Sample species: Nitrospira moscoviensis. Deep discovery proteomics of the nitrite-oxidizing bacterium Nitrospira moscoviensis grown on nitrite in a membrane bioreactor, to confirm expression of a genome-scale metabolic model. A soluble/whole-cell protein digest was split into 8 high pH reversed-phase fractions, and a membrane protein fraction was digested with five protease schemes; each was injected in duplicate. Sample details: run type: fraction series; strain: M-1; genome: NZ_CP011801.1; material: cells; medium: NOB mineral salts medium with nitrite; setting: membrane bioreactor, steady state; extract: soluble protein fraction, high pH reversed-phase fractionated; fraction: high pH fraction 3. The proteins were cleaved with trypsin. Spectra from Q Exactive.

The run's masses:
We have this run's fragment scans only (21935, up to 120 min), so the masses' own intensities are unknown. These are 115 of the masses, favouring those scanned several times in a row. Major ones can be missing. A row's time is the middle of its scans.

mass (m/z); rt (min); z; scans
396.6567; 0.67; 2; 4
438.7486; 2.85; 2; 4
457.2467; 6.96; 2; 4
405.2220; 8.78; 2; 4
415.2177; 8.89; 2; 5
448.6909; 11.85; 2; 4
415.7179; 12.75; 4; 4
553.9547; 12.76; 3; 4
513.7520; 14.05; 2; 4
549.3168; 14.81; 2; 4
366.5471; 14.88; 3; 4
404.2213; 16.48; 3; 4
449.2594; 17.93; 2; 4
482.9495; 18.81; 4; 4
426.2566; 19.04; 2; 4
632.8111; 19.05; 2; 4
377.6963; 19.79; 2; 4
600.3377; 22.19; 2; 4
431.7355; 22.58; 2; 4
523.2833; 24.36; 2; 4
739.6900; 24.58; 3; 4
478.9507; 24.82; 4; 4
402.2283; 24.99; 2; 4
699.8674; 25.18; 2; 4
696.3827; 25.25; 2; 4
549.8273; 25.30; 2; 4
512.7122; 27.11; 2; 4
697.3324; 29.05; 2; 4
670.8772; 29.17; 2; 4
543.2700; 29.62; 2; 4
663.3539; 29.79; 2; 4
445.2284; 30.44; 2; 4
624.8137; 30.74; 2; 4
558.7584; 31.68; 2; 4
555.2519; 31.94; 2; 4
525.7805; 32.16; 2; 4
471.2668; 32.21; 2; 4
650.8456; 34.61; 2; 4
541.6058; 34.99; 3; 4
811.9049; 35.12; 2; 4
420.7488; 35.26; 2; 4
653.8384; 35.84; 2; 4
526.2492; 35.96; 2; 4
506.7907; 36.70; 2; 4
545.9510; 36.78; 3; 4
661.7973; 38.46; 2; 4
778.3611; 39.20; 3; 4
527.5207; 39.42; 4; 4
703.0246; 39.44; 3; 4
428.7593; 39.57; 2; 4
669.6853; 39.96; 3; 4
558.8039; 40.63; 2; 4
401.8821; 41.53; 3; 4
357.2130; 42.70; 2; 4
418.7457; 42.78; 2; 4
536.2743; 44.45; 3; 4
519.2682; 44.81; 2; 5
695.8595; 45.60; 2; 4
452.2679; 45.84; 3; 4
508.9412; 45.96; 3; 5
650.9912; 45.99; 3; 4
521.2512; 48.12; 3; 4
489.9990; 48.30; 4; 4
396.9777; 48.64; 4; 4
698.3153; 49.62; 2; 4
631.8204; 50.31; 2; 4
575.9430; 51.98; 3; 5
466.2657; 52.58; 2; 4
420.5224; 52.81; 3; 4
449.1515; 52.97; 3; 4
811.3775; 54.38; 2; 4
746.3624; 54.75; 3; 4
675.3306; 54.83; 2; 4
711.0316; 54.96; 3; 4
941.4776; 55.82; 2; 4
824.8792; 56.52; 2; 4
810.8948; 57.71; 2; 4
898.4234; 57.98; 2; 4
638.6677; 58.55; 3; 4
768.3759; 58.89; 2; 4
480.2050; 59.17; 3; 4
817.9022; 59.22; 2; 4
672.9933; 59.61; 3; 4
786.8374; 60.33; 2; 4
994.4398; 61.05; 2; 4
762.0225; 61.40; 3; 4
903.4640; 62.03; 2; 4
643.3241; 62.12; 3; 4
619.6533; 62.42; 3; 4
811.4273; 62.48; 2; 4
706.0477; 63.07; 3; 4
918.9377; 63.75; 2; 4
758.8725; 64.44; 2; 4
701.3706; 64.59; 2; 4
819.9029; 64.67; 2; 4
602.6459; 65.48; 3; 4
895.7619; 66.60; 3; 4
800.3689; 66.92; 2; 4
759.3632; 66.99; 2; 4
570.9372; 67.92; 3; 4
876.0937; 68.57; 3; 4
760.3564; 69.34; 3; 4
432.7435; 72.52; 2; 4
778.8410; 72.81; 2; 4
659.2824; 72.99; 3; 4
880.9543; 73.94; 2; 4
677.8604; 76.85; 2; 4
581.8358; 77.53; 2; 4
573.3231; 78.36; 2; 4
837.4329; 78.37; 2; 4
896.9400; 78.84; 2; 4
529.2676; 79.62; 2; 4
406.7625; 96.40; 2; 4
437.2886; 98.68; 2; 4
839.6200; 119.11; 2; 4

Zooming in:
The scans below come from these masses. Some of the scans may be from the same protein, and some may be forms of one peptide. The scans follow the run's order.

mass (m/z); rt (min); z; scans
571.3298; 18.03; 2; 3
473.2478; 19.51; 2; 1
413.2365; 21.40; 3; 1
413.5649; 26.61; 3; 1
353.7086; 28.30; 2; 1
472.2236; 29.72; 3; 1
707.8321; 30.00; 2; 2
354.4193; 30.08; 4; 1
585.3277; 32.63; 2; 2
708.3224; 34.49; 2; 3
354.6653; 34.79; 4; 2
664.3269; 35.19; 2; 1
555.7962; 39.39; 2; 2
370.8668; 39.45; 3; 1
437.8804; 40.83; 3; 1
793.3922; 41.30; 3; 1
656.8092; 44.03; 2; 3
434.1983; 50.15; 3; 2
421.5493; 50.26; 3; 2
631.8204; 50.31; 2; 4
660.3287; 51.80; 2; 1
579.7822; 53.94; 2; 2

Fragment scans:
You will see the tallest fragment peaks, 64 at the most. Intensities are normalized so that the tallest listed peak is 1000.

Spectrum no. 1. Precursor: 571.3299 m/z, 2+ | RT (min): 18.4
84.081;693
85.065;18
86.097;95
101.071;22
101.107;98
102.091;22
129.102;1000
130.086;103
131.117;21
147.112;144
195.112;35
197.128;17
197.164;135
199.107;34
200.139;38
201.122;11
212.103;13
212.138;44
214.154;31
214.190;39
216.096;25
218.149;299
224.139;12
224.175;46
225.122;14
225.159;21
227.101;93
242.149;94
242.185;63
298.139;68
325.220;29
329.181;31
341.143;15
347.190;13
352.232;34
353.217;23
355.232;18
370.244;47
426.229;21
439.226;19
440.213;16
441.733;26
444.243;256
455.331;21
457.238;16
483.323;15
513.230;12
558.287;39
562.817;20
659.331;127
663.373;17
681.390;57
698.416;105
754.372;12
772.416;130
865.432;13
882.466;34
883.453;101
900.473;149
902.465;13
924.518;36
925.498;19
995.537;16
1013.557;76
Ion assignments: 84.081 is K-NH3 immonium, 86.097 is L/I immonium, 101.071 is Q immonium, 101.107 is a(1)+, 129.102 is y(1)-H2O+, 130.086 is y(1)-NH3+, 147.112 is y(1)+, 199.107 is int. PE-CO, 200.139 is y(2)-H2O+, 201.122 is y(2)-NH3+, 212.103 is int. NP, 214.154 is int. IQ-CO, 214.190 is a(2)+, 216.096 is int. TN, 218.149 is y(2)+, 224.175 is b(2)-H2O+, 225.159 is b(2)-NH3+, 227.101 is int. PE, 242.149 is int. IQ, 242.185 is b(2)+, 298.139 is int. PEA, 329.181 is y(3)-H2O+, 341.143 is int. NPE, 347.190 is y(3)+, 352.232 is b(3)-H2O+, 353.217 is b(3)-NH3+, 355.232 is int. IQI, 370.244 is b(3)+, 426.229 is y(4)-H2O+, 441.733 is y(8)-H2O++, 444.243 is y(4)+, 455.331 is a(4)+, 457.238 is int. QITN, 483.323 is b(4)+, 558.287 is y(5)+, 562.817 is precursor-NH3++, 659.331 is y(6)+, 681.390 is b(6)-NH3+, 698.416 is b(6)+, 772.416 is y(7)+, 882.466 is y(8)-H2O+, 883.453 is y(8)-NH3+, 900.473 is y(8)+, 924.518 is b(8)+, 1013.557 is y(9)+
Shortlist:
1. KIQITNPEAK (99%)
Source protein: Plastocyanin-like domain-containing protein (NITMOv2_3660, A0A0K2GHG0)

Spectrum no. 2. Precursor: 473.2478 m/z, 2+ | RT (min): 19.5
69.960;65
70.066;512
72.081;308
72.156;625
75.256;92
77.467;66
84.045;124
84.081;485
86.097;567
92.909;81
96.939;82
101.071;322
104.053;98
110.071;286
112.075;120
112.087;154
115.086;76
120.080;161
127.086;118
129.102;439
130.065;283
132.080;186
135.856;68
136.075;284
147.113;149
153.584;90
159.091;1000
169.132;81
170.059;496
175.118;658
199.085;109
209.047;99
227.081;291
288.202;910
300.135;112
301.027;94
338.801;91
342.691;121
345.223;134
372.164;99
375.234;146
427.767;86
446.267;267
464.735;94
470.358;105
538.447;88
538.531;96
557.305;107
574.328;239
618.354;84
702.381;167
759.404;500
Ion assignments: 72.081 is V immonium, 84.045 is Q-NH3 immonium, 101.071 is Q immonium, 112.087 is R-NH3 immonium, 159.091 is W immonium, 175.118 is y(1)+, 342.691 is y(6)-H2O++, 372.164 is b(3)+, 375.234 is y(3)+, 446.267 is y(4)+, 464.735 is precursor-NH3++, 557.305 is y(5)-NH3+, 574.328 is y(5)+, 702.381 is y(6)+, 759.404 is y(7)+
Shortlist:
1. WGQQATVR (99%)
Source protein: Uncharacterized protein (NITMOv2_3852, A0A0K2GH24)

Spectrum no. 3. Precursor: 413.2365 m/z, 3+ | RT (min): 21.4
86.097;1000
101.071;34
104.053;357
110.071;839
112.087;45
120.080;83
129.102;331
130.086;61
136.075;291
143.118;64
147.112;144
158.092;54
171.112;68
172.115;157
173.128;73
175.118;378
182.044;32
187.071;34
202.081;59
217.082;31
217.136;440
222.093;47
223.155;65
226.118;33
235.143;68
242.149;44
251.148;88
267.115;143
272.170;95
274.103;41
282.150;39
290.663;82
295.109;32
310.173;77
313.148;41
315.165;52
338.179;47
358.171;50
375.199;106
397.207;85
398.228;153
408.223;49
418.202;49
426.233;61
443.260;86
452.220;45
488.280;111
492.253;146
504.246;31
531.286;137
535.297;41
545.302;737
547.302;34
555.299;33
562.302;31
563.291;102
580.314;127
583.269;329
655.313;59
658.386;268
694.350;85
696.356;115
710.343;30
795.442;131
Ion assignments: 86.097 is L/I immonium, 110.071 is H immonium, 112.087 is R-NH3 immonium, 143.118 is int. IG-CO, 158.092 is y(1)-NH3+, 171.112 is int. IG, 175.118 is y(1)+, 202.081 is int. NS, 223.155 is int. IH-CO, 226.118 is b(2)-NH3+, 242.149 is int. GIA, 251.148 is int. IH, 282.150 is b(5)-NH3++, 290.663 is b(5)++, 313.148 is b(3)-NH3+, 315.165 is int. NSI, 338.179 is int. SIH, 358.171 is y(3)-NH3+, 375.199 is y(3)+, 398.228 is y(7)++, 426.233 is b(4)-NH3+, 443.260 is b(4)+, 452.220 is int. NSIH, 488.280 is y(4)+, 545.302 is y(5)+, 555.299 is y(10)++, 562.302 is b(5)-H2O+, 563.291 is b(5)-NH3+, 580.314 is b(5)+, 658.386 is y(6)+, 795.442 is y(7)+
Shortlist:
1. KNSIHIGIAER (99%)
Source protein: Plastocyanin-like domain-containing protein (NITMOv2_3660, A0A0K2GHG0)

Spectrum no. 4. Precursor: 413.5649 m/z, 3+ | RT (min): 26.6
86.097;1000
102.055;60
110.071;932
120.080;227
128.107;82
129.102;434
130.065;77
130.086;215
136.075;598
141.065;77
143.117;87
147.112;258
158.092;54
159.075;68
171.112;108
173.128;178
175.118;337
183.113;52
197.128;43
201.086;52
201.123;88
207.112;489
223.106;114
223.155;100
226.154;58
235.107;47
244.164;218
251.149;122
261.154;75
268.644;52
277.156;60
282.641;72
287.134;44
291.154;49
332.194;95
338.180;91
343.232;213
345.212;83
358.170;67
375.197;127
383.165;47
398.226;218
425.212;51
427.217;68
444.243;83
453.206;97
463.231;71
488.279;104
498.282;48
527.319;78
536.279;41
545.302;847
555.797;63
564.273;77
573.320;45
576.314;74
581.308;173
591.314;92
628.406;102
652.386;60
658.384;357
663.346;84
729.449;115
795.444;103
Against scan 3, the neutral mass is about 0.99 Da heavier. Recurring here: that scan's y(1)+, y(3)+, y(4)+, y(5)+, y(6)+, y(7)+ and y(7)++. Moved by the same mass, divided by the ion's charge: scan 3's b(4)+ to 444.243, b(5)++ to 291.154, y(10)++ to 555.797.
Ion assignments: 86.097 is L/I immonium, 102.055 is E immonium, 110.071 is H immonium, 143.117 is int. IG-CO, 158.092 is y(1)-NH3+, 171.112 is int. IG, 173.128 is int. SI-CO, 175.118 is y(1)+, 183.113 is int. SI-H2O, 201.086 is int. AE, 201.123 is int. SI, 223.155 is int. IH-CO, 251.149 is int. IH, 282.641 is b(5)-NH3++, 287.134 is y(2)-NH3+, 291.154 is b(5)++, 338.180 is int. SIH, 358.170 is y(3)-NH3+, 375.197 is y(3)+, 398.226 is y(7)++, 427.217 is b(4)-NH3+, 444.243 is b(4)+, 453.206 is int. N[Deamidated]SIH, 488.279 is y(4)+, 498.282 is y(9)++, 545.302 is y(5)+, 555.797 is y(10)++, 564.273 is b(5)-NH3+, 658.384 is y(6)+, 795.444 is y(7)+
Shortlist:
1. KN[Deamidated]SIHIGIAER (99%)
Source protein: Plastocyanin-like domain-containing protein (NITMOv2_3660, A0A0K2GHG0)

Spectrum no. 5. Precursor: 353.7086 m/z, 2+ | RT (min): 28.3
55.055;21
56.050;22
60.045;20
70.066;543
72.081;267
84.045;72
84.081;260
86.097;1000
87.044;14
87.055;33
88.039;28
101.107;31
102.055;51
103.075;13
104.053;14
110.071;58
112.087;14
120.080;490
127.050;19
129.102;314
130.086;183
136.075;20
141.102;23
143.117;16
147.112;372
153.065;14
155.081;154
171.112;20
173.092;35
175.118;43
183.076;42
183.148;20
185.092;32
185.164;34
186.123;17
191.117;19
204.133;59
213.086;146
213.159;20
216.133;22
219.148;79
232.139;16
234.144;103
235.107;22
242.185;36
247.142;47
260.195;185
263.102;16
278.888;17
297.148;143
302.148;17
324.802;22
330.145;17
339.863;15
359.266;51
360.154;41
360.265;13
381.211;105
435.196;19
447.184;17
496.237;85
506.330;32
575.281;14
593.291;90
Ion assignments: none made
Shortlist: none found

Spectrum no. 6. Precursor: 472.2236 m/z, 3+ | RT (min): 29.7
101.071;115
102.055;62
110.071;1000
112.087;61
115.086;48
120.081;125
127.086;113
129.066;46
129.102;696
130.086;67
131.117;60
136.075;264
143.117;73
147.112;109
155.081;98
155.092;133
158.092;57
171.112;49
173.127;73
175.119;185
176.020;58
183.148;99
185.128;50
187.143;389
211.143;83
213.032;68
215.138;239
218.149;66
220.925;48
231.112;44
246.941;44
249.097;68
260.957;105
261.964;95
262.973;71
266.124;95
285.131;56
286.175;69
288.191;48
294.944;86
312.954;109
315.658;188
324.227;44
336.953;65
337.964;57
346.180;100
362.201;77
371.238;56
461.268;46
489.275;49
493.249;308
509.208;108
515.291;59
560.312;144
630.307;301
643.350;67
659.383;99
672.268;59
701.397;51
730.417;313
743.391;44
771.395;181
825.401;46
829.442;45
Ion assignments: 101.071 is Q immonium, 110.071 is H immonium, 112.087 is R-NH3 immonium, 120.081 is F immonium, 136.075 is Y immonium, 158.092 is y(1)-NH3+, 175.119 is y(1)+, 249.097 is b(2)-NH3+, 266.124 is b(2)+, 315.658 is y(5)++, 346.180 is y(3)+, 493.249 is y(4)+, 509.208 is b(5)+, 630.307 is y(5)+, 672.268 is b(6)+, 743.391 is y(6)+
Shortlist:
1. HQAGDYIHFNGR (99%)
Source protein: Plastocyanin-like domain-containing protein (NITMOv2_3660, A0A0K2GHG0)

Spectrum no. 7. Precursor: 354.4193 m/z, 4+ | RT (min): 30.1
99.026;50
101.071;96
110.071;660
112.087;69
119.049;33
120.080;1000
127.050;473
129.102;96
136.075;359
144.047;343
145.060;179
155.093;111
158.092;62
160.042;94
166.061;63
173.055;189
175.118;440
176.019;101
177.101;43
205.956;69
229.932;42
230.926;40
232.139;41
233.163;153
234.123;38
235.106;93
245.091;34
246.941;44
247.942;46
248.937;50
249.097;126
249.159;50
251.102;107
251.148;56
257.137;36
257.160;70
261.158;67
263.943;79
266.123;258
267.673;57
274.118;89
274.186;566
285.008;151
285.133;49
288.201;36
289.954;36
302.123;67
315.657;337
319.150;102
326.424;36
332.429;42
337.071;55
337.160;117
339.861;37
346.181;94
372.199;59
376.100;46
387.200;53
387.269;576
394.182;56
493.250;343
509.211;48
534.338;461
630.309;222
Same neutral mass as scan 6, at another charge and at about the same time. The peaks in common include that scan's b(2)+, b(5)+, y(1)+, y(3)+, y(4)+, y(5)+ and y(5)++.
Ion assignments: 101.071 is Q immonium, 110.071 is H immonium, 112.087 is R-NH3 immonium, 120.080 is F immonium, 136.075 is Y immonium, 145.060 is int. GD-CO, 158.092 is y(1)-NH3+, 173.055 is int. GD, 175.118 is y(1)+, 232.139 is y(2)+, 249.097 is b(2)-NH3+, 251.148 is int. IH, 257.137 is int. HF-CO, 266.123 is b(2)+, 285.133 is int. HF, 315.657 is y(5)++, 319.150 is b(3)-H2O+, 337.160 is b(3)+, 346.181 is y(3)+, 372.199 is y(6)++, 394.182 is b(4)+, 493.250 is y(4)+, 509.211 is b(5)+, 630.309 is y(5)+
Shortlist:
1. HQAGDYIHFNGR (99%)
Source protein: Plastocyanin-like domain-containing protein (NITMOv2_3660, A0A0K2GHG0)

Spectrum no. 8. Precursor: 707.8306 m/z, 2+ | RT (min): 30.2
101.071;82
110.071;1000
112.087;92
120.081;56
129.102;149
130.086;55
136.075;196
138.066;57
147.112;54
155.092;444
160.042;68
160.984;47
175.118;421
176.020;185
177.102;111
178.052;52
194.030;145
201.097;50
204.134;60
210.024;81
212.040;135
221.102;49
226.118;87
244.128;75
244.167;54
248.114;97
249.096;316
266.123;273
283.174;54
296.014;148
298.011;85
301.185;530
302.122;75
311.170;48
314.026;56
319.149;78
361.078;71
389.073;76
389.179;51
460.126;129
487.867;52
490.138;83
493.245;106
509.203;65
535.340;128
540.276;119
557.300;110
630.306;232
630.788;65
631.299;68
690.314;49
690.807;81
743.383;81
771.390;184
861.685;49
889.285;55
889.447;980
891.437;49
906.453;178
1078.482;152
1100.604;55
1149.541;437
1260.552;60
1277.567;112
The same neutral mass as scan 7, at another charge and at about the same time. The peaks in common include scan 7's b(2)+, b(5)+, y(1)+, y(4)+ and y(5)+.
Ion assignments: 101.071 is Q immonium, 110.071 is H immonium, 112.087 is R-NH3 immonium, 120.081 is F immonium, 136.075 is Y immonium, 175.118 is y(1)+, 248.114 is b(2)-H2O+, 249.096 is b(2)-NH3+, 266.123 is b(2)+, 319.149 is b(3)-H2O+, 493.245 is y(4)+, 509.203 is b(5)+, 630.306 is y(5)+, 630.788 is y(11)-NH3++, 743.383 is y(6)+, 906.453 is y(7)+, 1078.482 is y(9)+, 1149.541 is y(10)+, 1260.552 is y(11)-NH3+
Shortlist:
1. HQAGDYIHFNGR (99%)
Source protein: Plastocyanin-like domain-containing protein (NITMOv2_3660, A0A0K2GHG0)

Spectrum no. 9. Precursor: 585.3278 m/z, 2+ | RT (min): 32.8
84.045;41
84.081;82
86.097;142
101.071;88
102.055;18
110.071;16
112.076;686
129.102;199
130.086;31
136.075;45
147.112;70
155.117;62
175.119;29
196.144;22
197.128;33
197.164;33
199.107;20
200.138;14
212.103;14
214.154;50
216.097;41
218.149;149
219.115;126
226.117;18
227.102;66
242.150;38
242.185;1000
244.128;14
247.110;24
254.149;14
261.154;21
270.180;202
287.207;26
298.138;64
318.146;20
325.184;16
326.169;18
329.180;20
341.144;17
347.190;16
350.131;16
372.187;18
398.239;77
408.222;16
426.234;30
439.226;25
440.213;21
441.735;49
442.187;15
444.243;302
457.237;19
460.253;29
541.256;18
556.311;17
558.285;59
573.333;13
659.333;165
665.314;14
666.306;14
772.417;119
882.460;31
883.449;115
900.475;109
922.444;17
Against scan 1, this peptide measures about 28.00 Da heavier. Shared peaks include scan 1's y(1)+, y(2)+, y(3)+, y(4)+, y(5)+, y(6)+, y(7)+ and y(8)+. Shifted by that mass: that scan's b(2)+ to 270.180, b(3)+ to 398.239.
Ion assignments: 84.045 is E-H2O immonium, 84.081 is K-NH3 immonium, 86.097 is L/I immonium, 101.071 is Q immonium, 102.055 is E immonium, 129.102 is a(1)+, 130.086 is y(1)-NH3+, 147.112 is y(1)+, 199.107 is int. PE-CO, 200.138 is y(2)-H2O+, 212.103 is int. NP, 214.154 is int. IQ-CO, 216.097 is int. TN, 218.149 is y(2)+, 227.102 is int. PE, 242.150 is int. IQ, 242.185 is a(2)+, 270.180 is b(2)+, 298.138 is int. PEA, 329.180 is y(3)-H2O+, 341.144 is int. NPE, 347.190 is y(3)+, 398.239 is b(3)+, 426.234 is y(4)-H2O+, 441.735 is y(8)-H2O++, 444.243 is y(4)+, 457.237 is int. QITN, 541.256 is y(5)-NH3+, 558.285 is y(5)+, 659.333 is y(6)+, 772.417 is y(7)+, 882.460 is y(8)-H2O+, 883.449 is y(8)-NH3+, 900.475 is y(8)+
Shortlist:
1. K[Formyl]IQITNPEAK (85%)
Source protein: Plastocyanin-like domain-containing protein (NITMOv2_3660, A0A0K2GHG0)

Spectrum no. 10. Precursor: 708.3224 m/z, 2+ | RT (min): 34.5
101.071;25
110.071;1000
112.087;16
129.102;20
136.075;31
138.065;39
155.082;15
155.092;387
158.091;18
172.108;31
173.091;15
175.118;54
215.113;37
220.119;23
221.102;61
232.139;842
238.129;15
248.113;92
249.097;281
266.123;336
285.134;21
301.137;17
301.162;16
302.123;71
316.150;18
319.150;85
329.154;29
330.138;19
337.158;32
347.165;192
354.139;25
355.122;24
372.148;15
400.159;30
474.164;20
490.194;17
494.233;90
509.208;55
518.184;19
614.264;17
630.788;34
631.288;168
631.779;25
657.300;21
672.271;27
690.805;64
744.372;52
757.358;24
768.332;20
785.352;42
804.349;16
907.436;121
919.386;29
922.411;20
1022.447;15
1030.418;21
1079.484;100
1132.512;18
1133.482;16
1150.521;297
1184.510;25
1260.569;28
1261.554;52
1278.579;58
Against scan 6, this peptide measures about 0.98 Da heavier. Shared peaks include scan 6's b(2)+, b(5)+, b(6)+ and y(1)+. Shifted by that mass: scan 6's y(3)+ to 347.165, y(4)+ to 494.233, y(5)+ to 631.288, y(6)+ to 744.372.
Ion assignments: 101.071 is Q immonium, 110.071 is H immonium, 112.087 is R-NH3 immonium, 136.075 is Y immonium, 158.091 is y(1)-NH3+, 175.118 is y(1)+, 215.113 is y(2)-NH3+, 232.139 is y(2)+, 238.129 is a(2)+, 248.113 is b(2)-H2O+, 249.097 is b(2)-NH3+, 266.123 is b(2)+, 285.134 is int. HF, 319.150 is b(3)-H2O+, 329.154 is y(3)-H2O+, 330.138 is y(3)-NH3+, 337.158 is b(3)+, 347.165 is y(3)+, 372.148 is int. QAGD, 400.159 is int. HFN[Deamidated], 494.233 is y(4)+, 509.208 is b(5)+, 614.264 is y(5)-NH3+, 630.788 is y(11)-H2O++, 631.288 is y(5)+, 672.271 is b(6)+, 744.372 is y(6)+, 757.358 is a(7)+, 768.332 is b(7)-NH3+, 785.352 is b(7)+, 907.436 is y(7)+, 922.411 is b(8)+, 1079.484 is y(9)+, 1132.512 is y(10)-H2O+, 1150.521 is y(10)+, 1184.510 is b(10)+, 1260.569 is y(11)-H2O+, 1261.554 is y(11)-NH3+, 1278.579 is y(11)+
Shortlist:
1. HQAGDYIHFN[Deamidated]GR (99%)
Source protein: Plastocyanin-like domain-containing protein (NITMOv2_3660, A0A0K2GHG0)

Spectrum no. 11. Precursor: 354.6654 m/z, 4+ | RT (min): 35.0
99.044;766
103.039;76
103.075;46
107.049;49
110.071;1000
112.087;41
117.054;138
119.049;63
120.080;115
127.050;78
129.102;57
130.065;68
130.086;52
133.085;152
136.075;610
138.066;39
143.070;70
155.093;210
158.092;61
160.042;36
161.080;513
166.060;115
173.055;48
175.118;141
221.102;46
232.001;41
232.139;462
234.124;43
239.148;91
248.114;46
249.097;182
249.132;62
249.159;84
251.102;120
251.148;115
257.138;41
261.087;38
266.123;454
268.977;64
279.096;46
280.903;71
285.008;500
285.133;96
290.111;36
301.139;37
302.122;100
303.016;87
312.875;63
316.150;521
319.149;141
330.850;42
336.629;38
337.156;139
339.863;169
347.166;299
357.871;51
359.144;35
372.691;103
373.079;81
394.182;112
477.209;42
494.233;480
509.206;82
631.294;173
The same neutral mass as scan 10, at another charge. Shared peaks include that scan's b(2)+, b(3)+, b(5)+, y(1)+, y(2)+, y(3)+, y(4)+ and y(5)+.
Ion assignments: 110.071 is H immonium, 112.087 is R-NH3 immonium, 120.080 is F immonium, 136.075 is Y immonium, 158.092 is y(1)-NH3+, 173.055 is int. GD, 175.118 is y(1)+, 232.139 is y(2)+, 248.114 is b(2)-H2O+, 249.097 is b(2)-NH3+, 251.102 is int. DY-CO, 251.148 is int. IH, 257.138 is int. HF-CO, 266.123 is b(2)+, 279.096 is int. DY, 285.133 is int. HF, 316.150 is y(5)++, 319.149 is b(3)-H2O+, 337.156 is b(3)+, 347.166 is y(3)+, 372.691 is y(6)++, 394.182 is b(4)+, 477.209 is y(4)-NH3+, 494.233 is y(4)+, 509.206 is b(5)+, 631.294 is y(5)+
Shortlist:
1. HQAGDYIHFN[Deamidated]GR (99%)
Source protein: Plastocyanin-like domain-containing protein (NITMOv2_3660, A0A0K2GHG0)

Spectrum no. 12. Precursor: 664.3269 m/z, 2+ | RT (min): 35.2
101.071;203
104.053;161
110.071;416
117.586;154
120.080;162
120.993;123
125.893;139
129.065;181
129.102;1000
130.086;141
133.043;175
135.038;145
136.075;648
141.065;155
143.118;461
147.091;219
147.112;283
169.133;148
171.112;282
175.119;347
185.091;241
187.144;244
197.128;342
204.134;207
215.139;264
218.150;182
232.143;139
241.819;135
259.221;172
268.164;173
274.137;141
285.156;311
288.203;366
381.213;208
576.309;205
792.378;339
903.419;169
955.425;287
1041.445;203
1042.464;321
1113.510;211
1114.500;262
Ion assignments: 136.075 is Y immonium, 175.119 is y(1)+, 187.144 is a(2)+, 197.128 is b(2)-H2O+, 215.139 is b(2)+, 232.143 is y(2)+, 268.164 is b(3)-H2O+, 576.309 is y(6)+, 792.378 is y(8)+, 1042.464 is y(10)+, 1113.510 is y(11)+
Shortlist:
1. LTASYESGSLSGR (99%)
Source protein: PsbP C-terminal domain-containing protein (NITMOv2_0228, A0A0K2G7S3)

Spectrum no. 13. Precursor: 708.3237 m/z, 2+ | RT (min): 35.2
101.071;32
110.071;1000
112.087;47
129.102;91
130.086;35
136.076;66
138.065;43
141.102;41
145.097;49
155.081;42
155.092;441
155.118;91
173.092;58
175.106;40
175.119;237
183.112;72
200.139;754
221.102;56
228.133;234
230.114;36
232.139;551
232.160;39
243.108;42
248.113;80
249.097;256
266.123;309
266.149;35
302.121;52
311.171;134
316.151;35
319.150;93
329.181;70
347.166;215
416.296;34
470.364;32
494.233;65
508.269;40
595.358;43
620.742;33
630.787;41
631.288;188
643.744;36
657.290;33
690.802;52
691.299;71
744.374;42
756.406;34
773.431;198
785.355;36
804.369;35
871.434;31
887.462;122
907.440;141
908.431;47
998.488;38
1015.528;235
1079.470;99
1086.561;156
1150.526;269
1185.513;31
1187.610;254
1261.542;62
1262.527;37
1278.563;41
Same neutral mass as scan 11, at another charge and at about the same time. Recurring here: scan 11's b(2)+, y(1)+, y(2)+, y(3)+, y(4)+ and y(5)+.
Ion assignments: 101.071 is Q immonium, 110.071 is H immonium, 112.087 is R-NH3 immonium, 136.076 is Y immonium, 175.119 is y(1)+, 232.139 is y(2)+, 248.113 is b(2)-H2O+, 249.097 is b(2)-NH3+, 266.123 is b(2)+, 319.150 is b(3)-H2O+, 347.166 is y(3)+, 494.233 is y(4)+, 630.787 is y(11)-H2O++, 631.288 is y(5)+, 744.374 is y(6)+, 785.355 is b(7)+, 907.440 is y(7)+, 1079.470 is y(9)+, 1150.526 is y(10)+, 1261.542 is y(11)-NH3+, 1278.563 is y(11)+
Shortlist:
1. HQAGDYIHFN[Deamidated]GR (99%)
Source protein: Plastocyanin-like domain-containing protein (NITMOv2_3660, A0A0K2GHG0)

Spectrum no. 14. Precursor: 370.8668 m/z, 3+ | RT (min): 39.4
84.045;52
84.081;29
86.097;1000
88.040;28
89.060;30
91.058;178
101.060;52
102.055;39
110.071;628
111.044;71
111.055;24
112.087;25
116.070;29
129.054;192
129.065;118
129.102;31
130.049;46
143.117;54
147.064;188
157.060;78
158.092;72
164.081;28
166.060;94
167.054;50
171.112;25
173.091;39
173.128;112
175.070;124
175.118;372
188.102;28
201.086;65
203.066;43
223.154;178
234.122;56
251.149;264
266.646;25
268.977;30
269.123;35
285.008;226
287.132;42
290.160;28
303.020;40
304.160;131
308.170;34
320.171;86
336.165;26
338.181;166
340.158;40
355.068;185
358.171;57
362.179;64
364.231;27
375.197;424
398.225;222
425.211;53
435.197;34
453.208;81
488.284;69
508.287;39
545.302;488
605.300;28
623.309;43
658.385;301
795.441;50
Against scan 4, the neutral mass is about 128.09 Da lighter. Recurring here: that scan's y(1)+, y(3)+, y(4)+, y(5)+, y(6)+, y(7)+ and y(7)++.
Ion assignments: 84.045 is E-H2O immonium, 86.097 is L/I immonium, 88.040 is a(1)+, 102.055 is E immonium, 110.071 is H immonium, 112.087 is R-NH3 immonium, 143.117 is int. IG-CO, 158.092 is y(1)-NH3+, 171.112 is int. IG, 173.091 is int. AE-CO, 175.070 is a(2)+, 175.118 is y(1)+, 188.102 is y(3)++, 201.086 is int. AE, 203.066 is b(2)+, 223.154 is int. IH-CO, 251.149 is int. IH, 287.132 is y(2)-NH3+, 304.160 is y(2)+, 308.170 is int. HIG, 320.171 is int. SIH-H2O, 338.181 is int. SIH, 358.171 is y(3)-NH3+, 364.231 is int. IHI, 375.197 is y(3)+, 398.225 is y(7)++, 425.211 is a(4)+, 435.197 is b(4)-H2O+, 453.208 is b(4)+, 488.284 is y(4)+, 545.302 is y(5)+, 605.300 is b(6)-H2O+, 623.309 is b(6)+, 658.385 is y(6)+, 795.441 is y(7)+
Shortlist:
1. N[Deamidated]SIHIGIAER (98%)
Source protein: Plastocyanin-like domain-containing protein (NITMOv2_3660, A0A0K2GHG0)

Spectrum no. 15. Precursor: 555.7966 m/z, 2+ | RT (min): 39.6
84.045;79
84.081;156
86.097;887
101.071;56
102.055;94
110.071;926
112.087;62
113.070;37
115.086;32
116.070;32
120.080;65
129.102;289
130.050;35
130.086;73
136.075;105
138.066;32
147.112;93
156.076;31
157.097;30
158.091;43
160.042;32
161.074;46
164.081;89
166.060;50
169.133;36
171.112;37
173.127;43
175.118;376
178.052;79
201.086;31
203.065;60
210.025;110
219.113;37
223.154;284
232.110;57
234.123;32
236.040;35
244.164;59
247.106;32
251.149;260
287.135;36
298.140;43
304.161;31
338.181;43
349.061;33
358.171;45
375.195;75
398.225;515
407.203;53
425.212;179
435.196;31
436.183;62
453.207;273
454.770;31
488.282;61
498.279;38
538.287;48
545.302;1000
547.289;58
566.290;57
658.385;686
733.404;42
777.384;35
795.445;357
The same neutral mass as scan 14, in a different charge state and at about the same time. The peaks in common include scan 14's y(1)+, y(2)+, y(3)+, y(4)+, y(5)+, y(6)+, y(7)+ and y(7)++.
Ion assignments: 84.045 is E-H2O immonium, 86.097 is L/I immonium, 102.055 is E immonium, 110.071 is H immonium, 112.087 is R-NH3 immonium, 158.091 is y(1)-NH3+, 171.112 is int. IG, 175.118 is y(1)+, 201.086 is int. AE, 203.065 is b(2)+, 223.154 is int. IH-CO, 251.149 is int. IH, 287.135 is y(2)-NH3+, 298.140 is b(3)-H2O+, 304.161 is y(2)+, 338.181 is int. SIH, 358.171 is y(3)-NH3+, 375.195 is y(3)+, 398.225 is y(7)++, 425.212 is a(4)+, 435.196 is b(4)-H2O+, 436.183 is b(4)-NH3+, 453.207 is b(4)+, 454.770 is y(8)++, 488.282 is y(4)+, 498.279 is y(9)++, 545.302 is y(5)+, 547.289 is precursor-NH3++, 566.290 is b(5)+, 658.385 is y(6)+, 795.445 is y(7)+
Shortlist:
1. N[Deamidated]SIHIGIAER (99%)
Source protein: Plastocyanin-like domain-containing protein (NITMOv2_3660, A0A0K2GHG0)

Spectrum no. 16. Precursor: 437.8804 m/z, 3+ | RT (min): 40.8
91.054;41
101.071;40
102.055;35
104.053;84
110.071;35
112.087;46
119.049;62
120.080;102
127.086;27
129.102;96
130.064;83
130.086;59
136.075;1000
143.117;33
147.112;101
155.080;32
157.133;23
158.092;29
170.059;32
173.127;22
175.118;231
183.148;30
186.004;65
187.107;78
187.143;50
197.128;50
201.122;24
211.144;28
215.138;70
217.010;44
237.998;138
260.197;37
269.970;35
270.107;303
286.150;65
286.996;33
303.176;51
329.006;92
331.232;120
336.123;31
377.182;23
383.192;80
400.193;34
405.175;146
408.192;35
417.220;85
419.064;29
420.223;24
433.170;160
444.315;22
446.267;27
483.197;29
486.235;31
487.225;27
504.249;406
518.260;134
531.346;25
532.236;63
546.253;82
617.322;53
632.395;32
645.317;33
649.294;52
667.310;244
Ion assignments: 101.071 is Q immonium, 112.087 is R-NH3 immonium, 127.086 is int. PG-CO, 136.075 is Y immonium, 155.080 is int. PG, 158.092 is y(1)-NH3+, 175.118 is y(1)+, 183.148 is a(2)+, 211.144 is b(2)+, 270.107 is int. PGD, 286.150 is y(2)-NH3+, 303.176 is y(2)+, 383.192 is b(4)+, 400.193 is y(3)-NH3+, 417.220 is y(3)+, 433.170 is int. PGDY, 486.235 is y(4)-H2O+, 487.225 is y(4)-NH3+, 504.249 is y(4)+, 518.260 is a(5)+, 532.236 is int. PGDYV, 546.253 is b(5)+, 645.317 is b(6)+, 649.294 is y(5)-H2O+, 667.310 is y(5)+
Shortlist:
1. LPGDYVYSNQR (99%)
Source protein: Plastocyanin-like domain-containing protein (NITMOv2_3660, A0A0K2GHG0)

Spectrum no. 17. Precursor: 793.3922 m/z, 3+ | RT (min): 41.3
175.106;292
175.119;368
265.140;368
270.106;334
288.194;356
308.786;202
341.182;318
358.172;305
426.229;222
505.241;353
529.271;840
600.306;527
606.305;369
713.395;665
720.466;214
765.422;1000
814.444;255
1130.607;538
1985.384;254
Ion assignments: 175.119 is y(1)+, 265.140 is y(5)++, 341.182 is b(3)+, 358.172 is y(3)-NH3+, 529.271 is y(5)+, 600.306 is y(6)+, 606.305 is y(12)++, 713.395 is y(7)+, 814.444 is y(8)+
Shortlist:
1. PKDSLGANVGNNPGDQTIAPGAER (90%)
Source protein: Plastocyanin-like domain-containing protein (NITMOv2_3660, A0A0K2GHG0)

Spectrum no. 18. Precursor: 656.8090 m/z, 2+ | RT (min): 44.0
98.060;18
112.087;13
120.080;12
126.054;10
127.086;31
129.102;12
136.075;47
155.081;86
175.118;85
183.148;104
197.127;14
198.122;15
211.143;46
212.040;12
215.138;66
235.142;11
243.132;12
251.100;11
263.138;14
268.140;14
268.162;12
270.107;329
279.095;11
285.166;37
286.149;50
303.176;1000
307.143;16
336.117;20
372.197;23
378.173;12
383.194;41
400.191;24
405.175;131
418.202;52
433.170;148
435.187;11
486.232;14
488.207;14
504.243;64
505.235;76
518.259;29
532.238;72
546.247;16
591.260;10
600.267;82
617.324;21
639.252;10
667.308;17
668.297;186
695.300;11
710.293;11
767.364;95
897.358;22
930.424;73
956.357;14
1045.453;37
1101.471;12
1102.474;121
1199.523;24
Against scan 16, the neutral mass is about 0.98 Da heavier. Shared peaks include that scan's b(2)+, b(4)+, b(5)+, y(1)+ and y(2)+. Moved by the same mass: that scan's y(3)+ to 418.202, y(4)+ to 505.235, y(5)+ to 668.297.
Ion assignments: 112.087 is R-NH3 immonium, 127.086 is int. PG-CO, 136.075 is Y immonium, 155.081 is int. PG, 175.118 is y(1)+, 183.148 is a(2)+, 211.143 is b(2)+, 235.142 is int. YV-CO, 251.100 is int. YS, 263.138 is int. YV, 268.162 is b(3)+, 270.107 is int. PGD, 279.095 is int. DY, 285.166 is y(2)-H2O+, 286.149 is y(2)-NH3+, 303.176 is y(2)+, 336.117 is int. GDY, 383.194 is b(4)+, 400.191 is y(3)-H2O+, 418.202 is y(3)+, 433.170 is int. PGDY, 435.187 is int. GDYV, 488.207 is y(4)-NH3+, 505.235 is y(4)+, 518.259 is a(5)+, 532.238 is int. PGDYV, 546.247 is b(5)+, 591.260 is y(10)-H2O++, 600.267 is y(10)++, 668.297 is y(5)+, 695.300 is int. PGDYVY, 767.364 is y(6)+, 930.424 is y(7)+, 1045.453 is y(8)+, 1102.474 is y(9)+, 1199.523 is y(10)+
Shortlist:
1. LPGDYVYSN[Deamidated]QR (99%)
Source protein: Plastocyanin-like domain-containing protein (NITMOv2_3660, A0A0K2GHG0)

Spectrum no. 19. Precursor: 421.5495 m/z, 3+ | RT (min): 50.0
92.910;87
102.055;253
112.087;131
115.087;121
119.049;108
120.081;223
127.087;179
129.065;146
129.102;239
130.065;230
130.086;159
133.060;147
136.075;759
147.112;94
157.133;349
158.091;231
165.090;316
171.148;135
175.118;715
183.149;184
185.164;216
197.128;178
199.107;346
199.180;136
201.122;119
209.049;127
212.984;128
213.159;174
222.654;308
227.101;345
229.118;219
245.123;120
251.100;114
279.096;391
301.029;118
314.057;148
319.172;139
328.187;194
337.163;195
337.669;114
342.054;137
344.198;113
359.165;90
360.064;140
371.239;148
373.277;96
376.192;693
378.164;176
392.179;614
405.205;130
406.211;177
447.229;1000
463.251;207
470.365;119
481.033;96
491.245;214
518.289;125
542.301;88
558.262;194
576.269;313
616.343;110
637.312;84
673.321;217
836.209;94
Ion assignments: 102.055 is E immonium, 112.087 is R-NH3 immonium, 129.065 is int. AG, 136.075 is Y immonium, 158.091 is y(1)-NH3+, 175.118 is y(1)+, 185.164 is int. LV-CO, 197.128 is int. VP, 199.107 is int. PE-CO, 201.122 is int. DL-CO, 213.159 is int. LV, 227.101 is int. PE, 229.118 is int. DL, 245.123 is y(2)-NH3+, 251.100 is a(2)+, 279.096 is b(2)+, 319.172 is y(3)+, 328.187 is int. DLV, 337.163 is y(7)++, 359.165 is y(4)-NH3+, 376.192 is y(4)+, 392.179 is b(3)+, 447.229 is y(5)+, 463.251 is a(4)+, 491.245 is b(4)+, 558.262 is y(6)-H2O+, 576.269 is y(6)+, 673.321 is y(7)+
Shortlist:
1. YDLVVPEAGGSR (99%)
Source protein: Plastocyanin-like domain-containing protein (NITMOv2_3660, A0A0K2GHG0)

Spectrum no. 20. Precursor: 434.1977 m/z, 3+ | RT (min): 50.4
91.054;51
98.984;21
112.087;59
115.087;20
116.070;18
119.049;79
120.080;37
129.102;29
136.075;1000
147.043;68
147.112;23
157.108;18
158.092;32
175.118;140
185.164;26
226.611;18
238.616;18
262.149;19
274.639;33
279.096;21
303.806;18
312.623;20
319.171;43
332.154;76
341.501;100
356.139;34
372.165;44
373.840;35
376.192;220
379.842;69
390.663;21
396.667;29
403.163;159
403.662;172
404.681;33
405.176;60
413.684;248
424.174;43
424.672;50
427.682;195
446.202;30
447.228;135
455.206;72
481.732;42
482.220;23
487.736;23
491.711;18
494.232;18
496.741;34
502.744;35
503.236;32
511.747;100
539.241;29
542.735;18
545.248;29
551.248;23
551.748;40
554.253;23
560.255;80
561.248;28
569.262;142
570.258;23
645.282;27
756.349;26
Relative to scan 19, the neutral mass is about 37.94 Da heavier. The peaks in common include scan 19's b(2)+, y(1)+, y(3)+, y(4)+ and y(5)+. Shifted by that mass, divided by the ion's charge: that scan's y(7)++ to 356.139.
Ion assignments: 112.087 is R-NH3 immonium, 136.075 is Y immonium, 157.108 is y(1)-H2O+, 158.092 is y(1)-NH3+, 175.118 is y(1)+, 262.149 is y(2)+, 279.096 is b(2)+, 303.806 is y(9)+++, 319.171 is y(3)+, 341.501 is y(10)+++, 356.139 is y(7)++, 376.192 is y(4)+, 379.842 is y(11)+++, 396.667 is y(8)-H2O++, 446.202 is y(9)-H2O++, 447.228 is y(5)+, 455.206 is y(9)++, 502.744 is y(10)-H2O++, 503.236 is y(10)-NH3++, 511.747 is y(10)++, 560.255 is y(11)-H2O++, 569.262 is y(11)++
Shortlist:
1. YDLVVPEAGGSR plus a calcium ion in place of two protons (+37.947 Da), site not determined (90%)
Source protein: Plastocyanin-like domain-containing protein (NITMOv2_3660, A0A0K2GHG0)

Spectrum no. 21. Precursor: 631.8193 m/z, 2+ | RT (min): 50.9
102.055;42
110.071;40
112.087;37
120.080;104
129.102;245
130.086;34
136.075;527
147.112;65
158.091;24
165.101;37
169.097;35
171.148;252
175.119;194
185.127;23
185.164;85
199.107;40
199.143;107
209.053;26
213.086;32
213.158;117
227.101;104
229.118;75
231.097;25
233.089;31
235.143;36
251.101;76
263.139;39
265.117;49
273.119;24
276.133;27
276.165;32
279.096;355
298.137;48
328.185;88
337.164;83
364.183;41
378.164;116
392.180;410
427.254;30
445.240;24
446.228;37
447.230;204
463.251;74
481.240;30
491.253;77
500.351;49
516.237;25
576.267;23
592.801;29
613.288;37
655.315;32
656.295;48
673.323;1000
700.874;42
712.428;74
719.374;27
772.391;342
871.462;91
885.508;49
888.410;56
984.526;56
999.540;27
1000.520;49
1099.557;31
The same neutral mass as scan 19, in a different charge state. Shared peaks include that scan's b(2)+, b(3)+, b(4)+, y(1)+, y(5)+, y(6)+, y(7)+ and y(7)++.
Ion assignments: 102.055 is E immonium, 112.087 is R-NH3 immonium, 136.075 is Y immonium, 158.091 is y(1)-NH3+, 171.148 is int. VV-CO, 175.119 is y(1)+, 185.164 is int. LV-CO, 199.107 is int. PE-CO, 199.143 is int. VV, 213.158 is int. LV, 227.101 is int. PE, 229.118 is int. DL, 251.101 is a(2)+, 273.119 is int. AGGS, 279.096 is b(2)+, 298.137 is int. PEA, 328.185 is int. DLV, 337.164 is y(7)++, 364.183 is a(3)+, 392.180 is b(3)+, 427.254 is int. DLVV, 447.230 is y(5)+, 463.251 is a(4)+, 491.253 is b(4)+, 576.267 is y(6)+, 655.315 is y(7)-H2O+, 656.295 is y(7)-NH3+, 673.323 is y(7)+, 772.391 is y(8)+, 871.462 is y(9)+, 984.526 is y(10)+, 1099.557 is y(11)+
Shortlist:
1. YDLVVPEAGGSR (99%)
Source protein: Plastocyanin-like domain-containing protein (NITMOv2_3660, A0A0K2GHG0)

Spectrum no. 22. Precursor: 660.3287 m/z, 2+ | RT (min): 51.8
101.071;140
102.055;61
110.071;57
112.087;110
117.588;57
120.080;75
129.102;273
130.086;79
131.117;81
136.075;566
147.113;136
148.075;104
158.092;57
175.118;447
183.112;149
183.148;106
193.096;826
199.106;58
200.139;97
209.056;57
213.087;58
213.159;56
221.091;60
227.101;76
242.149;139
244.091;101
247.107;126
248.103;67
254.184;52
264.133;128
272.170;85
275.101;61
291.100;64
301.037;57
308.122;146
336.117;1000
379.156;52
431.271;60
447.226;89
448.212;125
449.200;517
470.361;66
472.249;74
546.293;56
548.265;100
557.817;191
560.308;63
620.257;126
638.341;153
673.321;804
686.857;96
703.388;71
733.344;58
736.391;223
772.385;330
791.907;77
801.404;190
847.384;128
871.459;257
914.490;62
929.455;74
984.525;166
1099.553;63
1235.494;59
Relative to scan 19, the neutral mass is about 57.02 Da heavier. The peaks in common include scan 19's y(1)+, y(5)+ and y(7)+. Shifted by that mass: scan 19's b(2)+ to 336.117, b(3)+ to 449.200, b(4)+ to 548.265.
Ion assignments: 102.055 is E immonium, 112.087 is R-NH3 immonium, 136.075 is Y immonium, 158.092 is y(1)-NH3+, 175.118 is y(1)+, 193.096 is a(1)+, 199.106 is int. PE-CO, 213.159 is int. LV, 221.091 is b(1)+, 227.101 is int. PE, 308.122 is a(2)+, 336.117 is b(2)+, 447.226 is y(5)+, 449.200 is b(3)+, 548.265 is b(4)+, 673.321 is y(7)+, 772.385 is y(8)+, 871.459 is y(9)+, 984.525 is y(10)+, 1099.553 is y(11)+
Shortlist:
1. [Carbamidomethyl]-YDLVVPEAGGSR (85%)
Source protein: Plastocyanin-like domain-containing protein (NITMOv2_3660, A0A0K2GHG0)

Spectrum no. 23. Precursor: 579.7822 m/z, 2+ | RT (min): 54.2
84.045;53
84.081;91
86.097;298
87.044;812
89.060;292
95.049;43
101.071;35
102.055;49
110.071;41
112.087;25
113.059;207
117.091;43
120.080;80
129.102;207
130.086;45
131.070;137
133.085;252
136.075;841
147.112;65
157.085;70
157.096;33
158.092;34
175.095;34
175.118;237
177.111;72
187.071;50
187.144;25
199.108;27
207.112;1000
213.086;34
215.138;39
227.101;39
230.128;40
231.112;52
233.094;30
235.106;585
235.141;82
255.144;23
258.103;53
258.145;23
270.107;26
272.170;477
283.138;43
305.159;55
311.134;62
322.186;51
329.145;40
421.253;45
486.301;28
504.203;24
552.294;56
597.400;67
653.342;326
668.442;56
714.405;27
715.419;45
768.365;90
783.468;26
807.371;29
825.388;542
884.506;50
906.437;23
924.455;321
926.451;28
Ion assignments: 112.087 is R-NH3 immonium, 120.080 is F immonium, 129.102 is int. VG-CO, 136.075 is Y immonium, 157.096 is int. VG, 158.092 is y(1)-NH3+, 175.118 is y(1)+, 207.112 is a(2)+, 233.094 is int. TM, 235.106 is b(2)+, 305.159 is y(2)-NH3+, 322.186 is y(2)+, 421.253 is y(3)+, 552.294 is y(4)+, 653.342 is y(5)+, 768.365 is y(6)+, 807.371 is y(7)-H2O+, 825.388 is y(7)+, 906.437 is y(8)-H2O+, 924.455 is y(8)+
Shortlist:
1. AYVGDTMVFR (99%)
Source protein: Plastocyanin-like domain-containing protein (NITMOv2_3660, A0A0K2GHG0)

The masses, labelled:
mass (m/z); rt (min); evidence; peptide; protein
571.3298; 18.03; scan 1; KIQITNPEAK; Plastocyanin-like domain-containing protein (A0A0K2GHG0)
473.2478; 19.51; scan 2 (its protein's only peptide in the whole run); WGQQATVR; Uncharacterized protein (A0A0K2GH24) (rests on one peptide)
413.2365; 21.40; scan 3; KNSIHIGIAER; Plastocyanin-like domain-containing protein (A0A0K2GHG0)
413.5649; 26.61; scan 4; KN[Deamidated]SIHIGIAER; Plastocyanin-like domain-containing protein (A0A0K2GHG0)
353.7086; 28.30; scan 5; unknown; -
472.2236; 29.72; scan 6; HQAGDYIHFNGR; Plastocyanin-like domain-containing protein (A0A0K2GHG0)
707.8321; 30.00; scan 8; HQAGDYIHFNGR; Plastocyanin-like domain-containing protein (A0A0K2GHG0)
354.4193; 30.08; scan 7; HQAGDYIHFNGR; Plastocyanin-like domain-containing protein (A0A0K2GHG0)
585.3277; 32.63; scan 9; K[Formyl]IQITNPEAK; Plastocyanin-like domain-containing protein (A0A0K2GHG0)
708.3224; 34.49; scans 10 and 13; HQAGDYIHFN[Deamidated]GR; Plastocyanin-like domain-containing protein (A0A0K2GHG0)
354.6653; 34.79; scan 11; HQAGDYIHFN[Deamidated]GR; Plastocyanin-like domain-containing protein (A0A0K2GHG0)
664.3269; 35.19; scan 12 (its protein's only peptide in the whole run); LTASYESGSLSGR; PsbP C-terminal domain-containing protein (A0A0K2G7S3) (rests on one peptide)
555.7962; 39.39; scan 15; N[Deamidated]SIHIGIAER; Plastocyanin-like domain-containing protein (A0A0K2GHG0)
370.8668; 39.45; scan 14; N[Deamidated]SIHIGIAER; Plastocyanin-like domain-containing protein (A0A0K2GHG0)
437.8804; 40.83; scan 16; LPGDYVYSNQR; Plastocyanin-like domain-containing protein (A0A0K2GHG0)
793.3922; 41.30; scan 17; PKDSLGANVGNNPGDQTIAPGAER; Plastocyanin-like domain-containing protein (A0A0K2GHG0)
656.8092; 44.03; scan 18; LPGDYVYSN[Deamidated]QR; Plastocyanin-like domain-containing protein (A0A0K2GHG0)
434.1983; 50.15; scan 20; YDLVVPEAGGSR with a calcium ion in place of two protons (+37.947 Da) (unlocalised); Plastocyanin-like domain-containing protein (A0A0K2GHG0)
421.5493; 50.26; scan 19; YDLVVPEAGGSR; Plastocyanin-like domain-containing protein (A0A0K2GHG0)
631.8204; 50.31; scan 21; YDLVVPEAGGSR; Plastocyanin-like domain-containing protein (A0A0K2GHG0)
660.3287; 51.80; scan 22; [Carbamidomethyl]-YDLVVPEAGGSR; Plastocyanin-like domain-containing protein (A0A0K2GHG0)
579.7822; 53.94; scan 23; AYVGDTMVFR; Plastocyanin-like domain-containing protein (A0A0K2GHG0)

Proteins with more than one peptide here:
- Scans 1, 3, 4, 6, 7, 8, 9, 10, 11, 13, 14, 15, 16, 17, 18, 19, 20, 21, 22 and 23: 8 peptides of Plastocyanin-like domain-containing protein (NITMOv2_3660, A0A0K2GHG0). These scans cover residues 1105-1114, 1145-1179, 1257-1266, 1320-1343 and 1555-1565 of its 1614 residues.